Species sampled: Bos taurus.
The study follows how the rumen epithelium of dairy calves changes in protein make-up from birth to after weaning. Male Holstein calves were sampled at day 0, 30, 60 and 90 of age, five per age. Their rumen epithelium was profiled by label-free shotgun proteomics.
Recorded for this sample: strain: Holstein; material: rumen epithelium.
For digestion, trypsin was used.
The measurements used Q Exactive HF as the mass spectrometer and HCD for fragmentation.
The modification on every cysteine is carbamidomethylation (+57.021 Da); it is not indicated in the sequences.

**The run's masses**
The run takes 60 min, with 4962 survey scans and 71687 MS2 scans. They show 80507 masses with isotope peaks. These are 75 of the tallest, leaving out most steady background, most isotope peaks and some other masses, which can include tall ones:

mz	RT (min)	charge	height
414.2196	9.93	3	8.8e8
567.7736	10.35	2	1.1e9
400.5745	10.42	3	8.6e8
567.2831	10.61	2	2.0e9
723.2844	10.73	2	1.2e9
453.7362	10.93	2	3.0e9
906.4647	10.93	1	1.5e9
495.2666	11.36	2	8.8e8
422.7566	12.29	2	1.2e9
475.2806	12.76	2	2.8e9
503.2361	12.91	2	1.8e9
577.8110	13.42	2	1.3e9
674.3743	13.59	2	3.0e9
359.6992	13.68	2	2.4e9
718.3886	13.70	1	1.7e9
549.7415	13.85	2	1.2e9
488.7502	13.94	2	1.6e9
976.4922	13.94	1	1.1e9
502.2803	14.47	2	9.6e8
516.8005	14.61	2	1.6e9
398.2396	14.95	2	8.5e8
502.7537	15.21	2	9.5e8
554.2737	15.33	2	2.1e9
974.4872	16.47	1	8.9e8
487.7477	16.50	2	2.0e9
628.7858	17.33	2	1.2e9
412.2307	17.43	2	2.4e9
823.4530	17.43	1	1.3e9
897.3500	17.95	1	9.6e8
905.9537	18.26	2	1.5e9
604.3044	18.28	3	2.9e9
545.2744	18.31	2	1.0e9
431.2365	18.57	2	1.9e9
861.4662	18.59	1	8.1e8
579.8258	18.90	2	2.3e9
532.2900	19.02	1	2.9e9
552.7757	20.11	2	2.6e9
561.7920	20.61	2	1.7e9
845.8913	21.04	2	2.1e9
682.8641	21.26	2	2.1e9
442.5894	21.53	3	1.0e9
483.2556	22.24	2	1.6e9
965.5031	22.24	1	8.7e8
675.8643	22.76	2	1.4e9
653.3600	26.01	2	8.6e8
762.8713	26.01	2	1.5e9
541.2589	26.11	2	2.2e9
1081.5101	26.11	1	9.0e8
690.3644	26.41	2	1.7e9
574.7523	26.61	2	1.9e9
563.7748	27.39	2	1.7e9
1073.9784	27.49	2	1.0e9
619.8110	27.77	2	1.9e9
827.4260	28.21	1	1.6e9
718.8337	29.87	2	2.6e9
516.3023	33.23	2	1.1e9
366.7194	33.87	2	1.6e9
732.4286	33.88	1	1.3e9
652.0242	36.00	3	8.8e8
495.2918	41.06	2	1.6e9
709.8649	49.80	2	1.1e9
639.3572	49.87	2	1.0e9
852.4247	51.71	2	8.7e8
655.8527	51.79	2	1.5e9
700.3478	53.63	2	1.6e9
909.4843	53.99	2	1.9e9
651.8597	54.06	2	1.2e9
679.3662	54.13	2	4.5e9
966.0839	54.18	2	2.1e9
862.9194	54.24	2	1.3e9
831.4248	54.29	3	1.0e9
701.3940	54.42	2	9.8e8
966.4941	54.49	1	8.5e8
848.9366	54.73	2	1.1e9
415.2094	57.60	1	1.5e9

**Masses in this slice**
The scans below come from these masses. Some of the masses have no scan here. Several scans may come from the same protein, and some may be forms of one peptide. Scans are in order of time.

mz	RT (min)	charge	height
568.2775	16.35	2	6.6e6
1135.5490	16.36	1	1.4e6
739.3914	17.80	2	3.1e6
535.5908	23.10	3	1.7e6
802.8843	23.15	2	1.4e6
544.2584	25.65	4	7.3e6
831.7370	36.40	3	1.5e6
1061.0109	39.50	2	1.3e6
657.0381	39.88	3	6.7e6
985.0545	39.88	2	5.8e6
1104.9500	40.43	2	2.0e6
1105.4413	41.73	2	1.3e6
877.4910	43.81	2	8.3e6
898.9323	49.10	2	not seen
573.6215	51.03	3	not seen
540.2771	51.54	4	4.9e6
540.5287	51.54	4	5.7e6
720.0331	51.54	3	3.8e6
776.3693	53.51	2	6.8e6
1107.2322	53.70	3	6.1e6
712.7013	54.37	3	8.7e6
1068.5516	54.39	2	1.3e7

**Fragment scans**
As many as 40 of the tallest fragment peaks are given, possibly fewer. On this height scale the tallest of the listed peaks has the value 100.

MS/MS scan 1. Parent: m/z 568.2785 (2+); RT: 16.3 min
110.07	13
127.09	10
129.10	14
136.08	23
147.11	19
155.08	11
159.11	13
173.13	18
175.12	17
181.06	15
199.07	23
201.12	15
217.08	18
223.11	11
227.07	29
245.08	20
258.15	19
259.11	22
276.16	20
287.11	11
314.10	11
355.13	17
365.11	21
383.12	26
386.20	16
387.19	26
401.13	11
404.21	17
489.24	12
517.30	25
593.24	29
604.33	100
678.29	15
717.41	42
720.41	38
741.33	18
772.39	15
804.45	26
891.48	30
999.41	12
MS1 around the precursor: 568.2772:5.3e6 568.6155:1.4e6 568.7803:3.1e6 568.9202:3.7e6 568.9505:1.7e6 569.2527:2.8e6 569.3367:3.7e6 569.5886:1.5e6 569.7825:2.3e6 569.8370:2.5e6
Peaks accounted for:
ion	m/z
y(1)-H2O+	129.10
y(1)+	147.11
int. SL-CO	173.13
int. SL	201.12
a(2)+	217.08
b(2)-H2O+	227.07
b(2)+	245.08
y(2)-H2O+	258.15
y(2)+	276.16
b(3)-H2O+	314.10
y(3)-H2O+	386.20
y(3)-NH3+	387.19
b(4)-H2O+	401.13
y(3)+	404.21
y(4)+	517.30
y(5)+	604.33
y(6)+	717.41
y(7)+	804.45
y(8)+	891.48
Proposed peptide: EDSSLSLQEK 0.99

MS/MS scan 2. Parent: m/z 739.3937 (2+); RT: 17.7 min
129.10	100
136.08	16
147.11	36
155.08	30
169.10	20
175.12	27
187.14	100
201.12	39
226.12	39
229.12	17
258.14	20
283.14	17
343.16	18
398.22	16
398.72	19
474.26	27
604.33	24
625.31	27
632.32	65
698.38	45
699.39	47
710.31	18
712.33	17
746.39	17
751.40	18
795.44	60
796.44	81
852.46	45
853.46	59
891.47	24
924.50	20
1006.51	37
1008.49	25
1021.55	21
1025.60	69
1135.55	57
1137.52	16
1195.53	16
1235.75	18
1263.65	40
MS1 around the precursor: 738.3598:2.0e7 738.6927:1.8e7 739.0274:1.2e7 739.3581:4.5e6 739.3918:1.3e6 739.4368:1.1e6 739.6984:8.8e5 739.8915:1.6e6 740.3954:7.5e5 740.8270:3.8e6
Compared with scan 1, this peptide measures about 342.23 Da heavier. Recurring here: scan 1's y(1)+, y(5)+ and y(8)+.
Peaks accounted for:
ion	m/z
y(1)-H2O+	129.10
y(1)+	147.11
a(2)+	187.14
y(2)-H2O+	258.14
y(5)+	604.33
y(11)++	632.32
y(8)+	891.47
y(9)+	1006.51
y(10)+	1135.55
y(11)+	1263.65
Proposed peptide: TIKEDSSLSLQEK 0.99

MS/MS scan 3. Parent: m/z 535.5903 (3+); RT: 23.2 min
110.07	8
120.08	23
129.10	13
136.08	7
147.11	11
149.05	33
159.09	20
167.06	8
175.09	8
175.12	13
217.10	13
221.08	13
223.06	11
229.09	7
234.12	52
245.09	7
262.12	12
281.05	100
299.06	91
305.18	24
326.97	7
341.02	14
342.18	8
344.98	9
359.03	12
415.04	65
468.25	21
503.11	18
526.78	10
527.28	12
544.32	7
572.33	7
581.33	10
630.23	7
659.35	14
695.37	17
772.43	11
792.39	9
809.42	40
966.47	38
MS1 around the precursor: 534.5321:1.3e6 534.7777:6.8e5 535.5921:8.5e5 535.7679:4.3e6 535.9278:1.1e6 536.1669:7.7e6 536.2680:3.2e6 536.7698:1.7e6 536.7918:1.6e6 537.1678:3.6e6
Peaks accounted for:
ion	m/z
Imm-H	110.07
Imm-W	159.09
y(1)+	175.12
y(4)-NH3+	527.28
y(4)+	544.32
b(5)-NH3+	630.23
y(5)+	659.35
y(6)+	772.43
Proposed peptide: QEHDHWLDQQLR 0.90

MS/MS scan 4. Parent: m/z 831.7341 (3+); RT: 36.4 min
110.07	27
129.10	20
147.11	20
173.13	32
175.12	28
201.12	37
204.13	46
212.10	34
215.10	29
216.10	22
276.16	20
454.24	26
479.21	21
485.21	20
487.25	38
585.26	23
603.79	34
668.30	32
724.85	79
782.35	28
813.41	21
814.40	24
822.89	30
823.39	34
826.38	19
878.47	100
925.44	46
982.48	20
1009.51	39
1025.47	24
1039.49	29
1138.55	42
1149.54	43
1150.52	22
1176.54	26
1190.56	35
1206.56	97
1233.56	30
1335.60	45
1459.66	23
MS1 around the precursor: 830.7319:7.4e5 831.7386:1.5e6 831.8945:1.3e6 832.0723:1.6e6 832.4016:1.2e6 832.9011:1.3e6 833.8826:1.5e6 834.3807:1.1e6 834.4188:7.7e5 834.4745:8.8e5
Peaks accounted for:
ion	m/z
Imm-H	110.07
y(1)-H2O+	129.10
y(1)+	147.11
a(2)+	173.13
b(2)+	201.12
y(2)+	276.16
y(6)+	826.38
y(16)++	925.44
y(8)+	1025.47
y(18)++	1039.49
y(9)+	1138.55
y(21)++	1190.56
Proposed peptide: ISNTDISISDHTALAQFCKDEK 0.90

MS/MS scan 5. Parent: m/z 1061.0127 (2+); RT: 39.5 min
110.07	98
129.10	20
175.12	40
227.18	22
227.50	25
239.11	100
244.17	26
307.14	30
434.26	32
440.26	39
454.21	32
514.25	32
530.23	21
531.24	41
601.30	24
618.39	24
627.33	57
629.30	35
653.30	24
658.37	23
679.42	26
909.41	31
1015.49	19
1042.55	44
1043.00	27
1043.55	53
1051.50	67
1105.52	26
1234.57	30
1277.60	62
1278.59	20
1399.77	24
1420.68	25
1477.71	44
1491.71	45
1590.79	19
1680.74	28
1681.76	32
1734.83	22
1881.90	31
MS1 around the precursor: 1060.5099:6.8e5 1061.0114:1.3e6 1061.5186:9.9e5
Peaks accounted for:
ion	m/z
Imm-H	110.07
y(1)-H2O+	129.10
y(2)+	307.14
y(3)+	454.21
b(5)+	531.24
y(5)+	653.30
y(11)+	1277.60
y(13)+	1477.71
y(14)+	1590.79
Proposed peptide: ISNTDISISDHTALAQFCK 0.90
Probable second peptide in the scan: HTFSGVASVESSSGEAFHVGK/2 at m/z 1060.51, with b(2)+ 239.11, y(4)+ 440.26, b(5)+ 530.23, b(6)+ 629.30, y(6)+ 658.37, b(10)+ 1015.49, y(12)+ 1234.57, y(14)+ 1420.68, y(15)+ 1491.71, b(17)+ 1680.74, y(18)+ 1734.83, y(19)+ 1881.90

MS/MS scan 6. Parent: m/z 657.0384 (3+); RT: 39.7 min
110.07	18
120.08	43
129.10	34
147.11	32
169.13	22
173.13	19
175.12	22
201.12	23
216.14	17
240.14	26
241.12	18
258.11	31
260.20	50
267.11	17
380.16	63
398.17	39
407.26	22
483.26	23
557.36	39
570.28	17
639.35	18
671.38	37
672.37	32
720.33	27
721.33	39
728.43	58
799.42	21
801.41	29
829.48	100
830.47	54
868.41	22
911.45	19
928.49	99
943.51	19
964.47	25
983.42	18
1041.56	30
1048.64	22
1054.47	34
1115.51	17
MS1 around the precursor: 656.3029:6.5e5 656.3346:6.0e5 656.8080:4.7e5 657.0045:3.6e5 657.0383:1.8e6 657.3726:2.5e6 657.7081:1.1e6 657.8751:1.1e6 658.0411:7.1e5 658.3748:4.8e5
Peaks accounted for:
ion	m/z
y(1)-H2O+	129.10
y(1)+	147.11
b(2)+	216.14
y(2)+	260.20
y(5)+	557.36
b(6)+	671.38
y(7)+	728.43
b(7)+	799.42
y(8)+	829.48
b(8)-NH3+	911.45
b(9)+	1041.56
Proposed peptide: SKVDQIQEIVTGNPTVIK 0.99

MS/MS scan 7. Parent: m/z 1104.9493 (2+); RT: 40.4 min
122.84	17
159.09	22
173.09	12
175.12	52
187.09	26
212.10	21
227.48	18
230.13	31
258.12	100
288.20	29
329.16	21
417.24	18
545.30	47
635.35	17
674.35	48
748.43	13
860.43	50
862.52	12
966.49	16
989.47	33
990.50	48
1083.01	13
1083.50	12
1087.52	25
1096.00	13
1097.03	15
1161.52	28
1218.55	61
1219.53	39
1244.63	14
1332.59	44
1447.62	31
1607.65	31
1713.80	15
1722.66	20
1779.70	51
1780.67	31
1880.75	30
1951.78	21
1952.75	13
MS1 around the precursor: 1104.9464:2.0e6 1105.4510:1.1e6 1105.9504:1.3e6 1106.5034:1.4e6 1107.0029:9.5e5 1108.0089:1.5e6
Peaks accounted for:
ion	m/z
Imm-W	159.09
int. AT	173.09
y(1)+	175.12
a(2)+	230.13
b(2)+	258.12
y(2)+	288.20
b(3)+	329.16
y(3)+	417.24
y(4)+	545.30
y(5)+	674.35
y(6)+	860.43
y(7)+	989.47
y(9)+	1161.52
y(10)+	1218.55
y(11)+	1332.59
y(12)+	1447.62
y(13)+	1607.65
y(14)+	1722.66
y(15)+	1779.70
y(16)+	1880.75
y(17)+	1951.78
Proposed peptide: AWATGDCDNGGDEWEQEIR 0.99

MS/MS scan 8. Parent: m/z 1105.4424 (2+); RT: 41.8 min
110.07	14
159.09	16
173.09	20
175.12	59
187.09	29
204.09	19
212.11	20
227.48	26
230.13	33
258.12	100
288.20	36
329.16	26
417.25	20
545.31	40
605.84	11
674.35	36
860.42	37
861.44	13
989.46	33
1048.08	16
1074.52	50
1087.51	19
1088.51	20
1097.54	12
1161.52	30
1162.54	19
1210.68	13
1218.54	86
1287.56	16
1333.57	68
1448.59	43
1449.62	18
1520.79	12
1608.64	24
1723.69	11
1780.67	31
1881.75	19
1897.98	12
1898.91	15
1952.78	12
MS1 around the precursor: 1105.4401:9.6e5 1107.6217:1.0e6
Against scan 7, this peptide measures about 0.99 Da heavier. The peaks in common include scan 7's y(2)+, y(3)+, y(4)+, y(5)+, y(6)+, y(7)+, y(9)+ and y(10)+. Shifted by that mass: scan 7's y(11)+ to 1333.57, y(12)+ to 1448.59, y(13)+ to 1608.64, y(15)+ to 1780.67, y(17)+ to 1952.78.
Peaks accounted for:
ion	m/z
Imm-W	159.09
int. AT	173.09
y(1)+	175.12
a(2)+	230.13
b(2)+	258.12
y(2)+	288.20
b(3)+	329.16
y(3)+	417.25
y(4)+	545.31
y(5)+	674.35
y(6)+	860.42
y(7)+	989.46
y(9)+	1161.52
y(10)+	1218.54
y(11)+	1333.57
y(12)+	1448.59
y(13)+	1608.64
y(15)+	1780.67
y(17)+	1952.78
Proposed peptide: AWATGDCDN[Deamidated]GGDEWEQEIR 0.99

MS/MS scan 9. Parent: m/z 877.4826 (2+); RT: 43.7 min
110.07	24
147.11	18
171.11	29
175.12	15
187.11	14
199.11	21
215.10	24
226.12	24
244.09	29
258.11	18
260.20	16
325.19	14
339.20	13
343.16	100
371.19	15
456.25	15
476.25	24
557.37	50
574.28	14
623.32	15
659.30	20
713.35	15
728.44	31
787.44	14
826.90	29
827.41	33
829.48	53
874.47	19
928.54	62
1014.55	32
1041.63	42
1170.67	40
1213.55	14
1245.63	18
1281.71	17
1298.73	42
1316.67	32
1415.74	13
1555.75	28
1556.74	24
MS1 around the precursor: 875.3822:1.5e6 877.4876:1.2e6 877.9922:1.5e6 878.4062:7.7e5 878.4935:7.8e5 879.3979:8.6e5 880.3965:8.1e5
Against scan 6, the neutral mass is about 215.14 Da lighter. The peaks in common include scan 6's y(1)+, y(2)+, y(5)+, y(7)+ and y(8)+.
Peaks accounted for:
ion	m/z
y(1)+	147.11
int. PT-CO	171.11
a(2)+	187.11
int. PT	199.11
b(2)+	215.10
int. DQ	244.09
int. QE	258.11
y(2)+	260.20
b(3)+	343.16
int. IQE	371.19
b(4)+	456.25
y(5)+	557.37
b(6)+	713.35
y(7)+	728.44
y(8)+	829.48
y(9)+	928.54
y(10)+	1041.63
y(11)+	1170.67
y(12)-NH3+	1281.71
y(12)+	1298.73
Proposed peptide: VDQIQEIVTGNPTVIK 0.99

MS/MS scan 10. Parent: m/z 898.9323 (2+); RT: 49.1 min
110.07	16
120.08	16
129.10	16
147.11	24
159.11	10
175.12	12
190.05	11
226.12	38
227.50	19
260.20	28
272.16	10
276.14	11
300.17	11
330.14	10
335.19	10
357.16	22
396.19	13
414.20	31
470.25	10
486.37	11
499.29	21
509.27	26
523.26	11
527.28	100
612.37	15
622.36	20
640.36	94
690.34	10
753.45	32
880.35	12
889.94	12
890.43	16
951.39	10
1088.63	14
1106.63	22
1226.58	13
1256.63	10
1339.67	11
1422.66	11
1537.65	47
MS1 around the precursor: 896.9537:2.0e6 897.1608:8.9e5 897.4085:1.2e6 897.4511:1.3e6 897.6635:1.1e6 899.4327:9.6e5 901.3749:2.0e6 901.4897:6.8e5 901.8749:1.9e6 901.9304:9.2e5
Peaks accounted for:
ion	m/z
y(1)-H2O+	129.10
y(1)+	147.11
y(2)+	260.20
b(3)+	330.14
p-H2O++	889.94
p-NH3++	890.43
b(8)+	951.39
y(10)+	1226.58
y(11)+	1339.67
b(13)+	1537.65
Proposed peptide: SNQQLENDLNLMDIK + a sodium ion in place of a proton (+21.982 Da) (site open) 0.40

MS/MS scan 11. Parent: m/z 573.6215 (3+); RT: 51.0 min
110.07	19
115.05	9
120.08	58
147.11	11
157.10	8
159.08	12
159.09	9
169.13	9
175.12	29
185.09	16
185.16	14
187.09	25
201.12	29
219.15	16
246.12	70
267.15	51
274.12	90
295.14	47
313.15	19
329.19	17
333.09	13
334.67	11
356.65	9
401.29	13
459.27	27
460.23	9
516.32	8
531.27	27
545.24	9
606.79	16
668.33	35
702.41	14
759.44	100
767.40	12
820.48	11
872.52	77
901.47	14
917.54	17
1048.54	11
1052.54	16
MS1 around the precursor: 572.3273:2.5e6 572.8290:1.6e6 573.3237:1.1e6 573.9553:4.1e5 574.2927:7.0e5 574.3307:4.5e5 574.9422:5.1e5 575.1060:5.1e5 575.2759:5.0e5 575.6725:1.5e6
Peaks accounted for:
ion	m/z
Imm-H	110.07
Imm-F	120.08
y(1)+	175.12
a(2)+	267.15
b(2)+	295.14
y(3)+	329.19
int. CGD	333.09
y(6)++	334.67
y(4)+	460.23
y(5)+	531.27
y(11)++	606.79
y(6)+	668.33
y(7)+	767.40
y(10)+	1052.54
Proposed peptide: FFVLCGDLVHAMPGR 0.99

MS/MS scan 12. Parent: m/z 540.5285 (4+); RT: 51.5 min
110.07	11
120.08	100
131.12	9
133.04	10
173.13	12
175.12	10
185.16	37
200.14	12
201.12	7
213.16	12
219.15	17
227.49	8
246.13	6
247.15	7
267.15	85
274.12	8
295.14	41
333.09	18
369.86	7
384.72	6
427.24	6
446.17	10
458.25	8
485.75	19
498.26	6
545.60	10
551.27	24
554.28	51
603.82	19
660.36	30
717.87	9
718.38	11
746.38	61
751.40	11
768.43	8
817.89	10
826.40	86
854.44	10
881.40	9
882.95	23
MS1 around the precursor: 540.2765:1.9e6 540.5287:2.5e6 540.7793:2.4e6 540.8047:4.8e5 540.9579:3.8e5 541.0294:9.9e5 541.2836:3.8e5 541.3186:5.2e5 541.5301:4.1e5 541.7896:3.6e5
Peaks accounted for:
ion	m/z
Imm-H	110.07
Imm-F	120.08
Imm-C(cam)	133.04
y(1)+	175.12
int. VL-CO	185.16
int. VL	213.16
int. FV-CO	219.15
int. LC-CO	246.13
int. FV	247.15
a(2)+	267.15
int. LC	274.12
b(2)+	295.14
int. CGD	333.09
y(9)+++	369.86
y(6)++	384.72
int. LCGD	446.17
y(3)+	458.25
y(8)++	485.75
y(14)+++	551.27
y(9)++	554.28
y(10)++	603.82
y(11)++	660.36
y(12)++	717.87
y(12)++ isotope	718.38
y(13)++	746.38
y(6)-NH3+	751.40
y(6)+	768.43
y(14)-NH3++	817.89
y(14)++	826.40
y(15)++	882.95
Proposed peptide: FFVLCGDLVHAMPGRPWR via the M+1 peak 0.99

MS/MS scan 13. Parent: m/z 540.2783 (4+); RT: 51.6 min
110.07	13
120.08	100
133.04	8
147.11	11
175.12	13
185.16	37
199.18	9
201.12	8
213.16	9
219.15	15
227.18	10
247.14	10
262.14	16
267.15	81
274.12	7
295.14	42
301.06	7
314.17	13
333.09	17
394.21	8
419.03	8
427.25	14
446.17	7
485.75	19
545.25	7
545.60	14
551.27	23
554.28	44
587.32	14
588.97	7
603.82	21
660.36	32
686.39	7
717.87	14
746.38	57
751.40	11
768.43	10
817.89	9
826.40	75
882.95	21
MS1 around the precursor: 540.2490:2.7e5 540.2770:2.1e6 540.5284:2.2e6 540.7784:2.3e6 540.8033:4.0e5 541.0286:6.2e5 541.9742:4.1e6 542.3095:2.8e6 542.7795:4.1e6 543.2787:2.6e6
Relative to scan 11, the neutral mass is about 439.24 Da heavier. The peaks in common include scan 11's b(2)+ and y(1)+. Shifted by that mass, divided by the ion's charge: that scan's y(3)+ to 768.43 (y(6)+ here), y(6)++ to 554.28 (y(9)++ here), y(11)++ to 826.40 (y(14)++ here).
Peaks accounted for:
ion	m/z
Imm-H	110.07
Imm-F	120.08
Imm-C(cam)	133.04
y(1)+	175.12
int. VL-CO	185.16
int. VL	213.16
int. FV-CO	219.15
int. FV	247.14
a(2)+	267.15
int. LC	274.12
b(2)+	295.14
int. CGD	333.09
b(3)+	394.21
int. LCGD	446.17
y(8)++	485.75
y(14)+++	551.27
y(9)++	554.28
y(15)+++	588.97
y(10)++	603.82
y(11)++	660.36
y(12)++	717.87
y(13)++	746.38
y(6)-NH3+	751.40
y(6)+	768.43
y(14)-NH3++	817.89
y(14)++	826.40
y(15)++	882.95
Proposed peptide: FFVLCGDLVHAMPGRPWR 0.99

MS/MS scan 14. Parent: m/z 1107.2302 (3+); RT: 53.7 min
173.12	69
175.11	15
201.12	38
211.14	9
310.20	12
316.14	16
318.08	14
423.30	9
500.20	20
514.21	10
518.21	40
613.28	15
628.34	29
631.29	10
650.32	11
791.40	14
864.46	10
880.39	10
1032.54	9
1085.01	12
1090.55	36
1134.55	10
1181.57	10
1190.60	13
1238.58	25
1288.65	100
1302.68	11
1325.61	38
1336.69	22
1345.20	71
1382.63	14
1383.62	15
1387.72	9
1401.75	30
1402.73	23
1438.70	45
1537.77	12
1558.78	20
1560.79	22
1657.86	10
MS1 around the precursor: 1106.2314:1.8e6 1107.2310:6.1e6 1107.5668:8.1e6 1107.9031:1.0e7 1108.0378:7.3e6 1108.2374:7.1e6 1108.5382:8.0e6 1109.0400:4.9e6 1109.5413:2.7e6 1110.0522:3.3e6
Peaks accounted for:
ion	m/z
b(2)+	201.12
int. IP	211.14
int. IPLV	423.30
b(5)-H2O+	500.20
b(5)+	518.21
b(6)-H2O+	613.28
b(6)+	631.29
y(5)+	650.32
y(7)+	864.46
y(9)+	1090.55
y(22)++	1190.60
y(11)+	1288.65
y(25)-NH3++	1336.69
y(25)++	1345.20
y(12)+	1387.72
y(26)++	1401.75
y(14)+	1558.78
y(15)+	1657.86
Proposed peptide: TVDSDIPLVLVSGNHDVGNVPTPETIAEFQR 0.90
Probable second peptide in the scan: DLYANTVLSGGTTMYPGIADR/2 at m/z 1108.04, with y(6)+ 628.34, y(7)+ 791.40, y(11)+ 1181.57, y(12)+ 1238.58, y(13)+ 1325.61, y(14)+ 1438.70, y(15)+ 1537.77

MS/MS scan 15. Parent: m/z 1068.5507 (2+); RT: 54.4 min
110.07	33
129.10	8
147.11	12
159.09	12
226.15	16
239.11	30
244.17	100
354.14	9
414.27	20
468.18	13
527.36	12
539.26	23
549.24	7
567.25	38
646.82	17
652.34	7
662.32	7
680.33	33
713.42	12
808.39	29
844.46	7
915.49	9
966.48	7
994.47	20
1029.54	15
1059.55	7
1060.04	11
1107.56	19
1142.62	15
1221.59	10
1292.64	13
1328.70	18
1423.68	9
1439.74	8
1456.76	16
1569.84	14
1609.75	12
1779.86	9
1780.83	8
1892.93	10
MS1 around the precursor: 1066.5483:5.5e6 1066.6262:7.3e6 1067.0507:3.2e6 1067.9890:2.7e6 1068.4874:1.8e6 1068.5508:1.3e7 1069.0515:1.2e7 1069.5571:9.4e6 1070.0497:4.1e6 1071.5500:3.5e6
Peaks accounted for:
ion	m/z
Imm-H	110.07
y(1)-H2O+	129.10
y(1)+	147.11
Imm-W	159.09
y(2)-H2O+	226.15
b(2)+	239.11
y(2)+	244.17
b(3)+	354.14
y(4)+	414.27
b(4)+	468.18
y(5)+	527.36
a(5)+	539.26
b(5)-H2O+	549.24
b(5)+	567.25
b(11)++	646.82
a(6)+	652.34
b(6)-H2O+	662.32
b(6)+	680.33
y(7)+	713.42
b(7)+	808.39
y(8)+	844.46
y(9)+	915.49
a(8)+	966.48
b(8)+	994.47
y(10)+	1029.54
p-H2O++	1059.55
p-NH3++	1060.04
b(9)+	1107.56
y(11)+	1142.62
b(10)+	1221.59
b(11)+	1292.64
y(12)+	1328.70
b(12)+	1423.68
y(13)-NH3+	1439.74
y(13)+	1456.76
y(14)+	1569.84
b(14)+	1609.75
b(16)+	1779.86
b(17)+	1892.93
Proposed peptide: HTDNVIQWLNAMGEIGLPK 0.99

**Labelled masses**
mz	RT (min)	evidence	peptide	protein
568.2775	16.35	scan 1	EDSSLSLQEK	IQGAP1
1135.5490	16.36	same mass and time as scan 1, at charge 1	EDSSLSLQEK	IQGAP1
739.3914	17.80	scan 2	TIKEDSSLSLQEK	IQGAP1
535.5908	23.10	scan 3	QEHDHWLDQQLR	CPPED1
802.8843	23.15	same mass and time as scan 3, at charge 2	QEHDHWLDQQLR	CPPED1
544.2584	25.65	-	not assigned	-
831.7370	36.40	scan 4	ISNTDISISDHTALAQFCKDEK	GART
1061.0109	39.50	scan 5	ISNTDISISDHTALAQFCK	GART
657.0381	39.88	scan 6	SKVDQIQEIVTGNPTVIK	IQGAP1
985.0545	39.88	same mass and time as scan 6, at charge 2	SKVDQIQEIVTGNPTVIK	IQGAP1
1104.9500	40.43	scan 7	AWATGDCDNGGDEWEQEIR	CPPED1
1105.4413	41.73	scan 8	AWATGDCDN[Deamidated]GGDEWEQEIR	CPPED1
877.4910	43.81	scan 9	VDQIQEIVTGNPTVIK	IQGAP1
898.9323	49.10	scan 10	SNQQLENDLNLMDIK with a sodium ion in place of a proton (+21.982 Da); the site is not settled (only a guess)	IQGAP1, if the peptide is right
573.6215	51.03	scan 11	FFVLCGDLVHAMPGR	CPPED1
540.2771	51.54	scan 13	FFVLCGDLVHAMPGRPWR	CPPED1
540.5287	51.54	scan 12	FFVLCGDLVHAMPGRPWR via the M+1 peak	CPPED1
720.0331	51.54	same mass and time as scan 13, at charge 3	FFVLCGDLVHAMPGRPWR	CPPED1
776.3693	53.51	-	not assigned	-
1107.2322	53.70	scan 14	TVDSDIPLVLVSGNHDVGNVPTPETIAEFQR	CPPED1
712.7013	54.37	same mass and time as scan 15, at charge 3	HTDNVIQWLNAMGEIGLPK	IQGAP1
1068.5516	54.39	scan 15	HTDNVIQWLNAMGEIGLPK	IQGAP1

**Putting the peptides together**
- Scans 1, 2, 6, 9 and 15: 5 peptides of Ras GTPase-activating-like protein IQGAP1 (IQGAP1, A0A3Q1MIB0). These scans cover residues 112-130, 1036-1053 and 1443-1455 of its 1657 residues. Scan 10 may belong here too.
- Scans 3, 7, 8, 11, 12, 13 and 14: 5 peptides of Serine/threonine-protein phosphatase CPPED1 (CPPED1, Q58DC0). These scans cover residues 48-66, 84-101, 114-144 and 179-190 of its 313 residues.
- Scans 4 and 5: 2 peptides of Trifunctional purine biosynthetic protein adenosine-3 (GART, Q59A32). These scans cover residues 45-66 of its 1010 residues.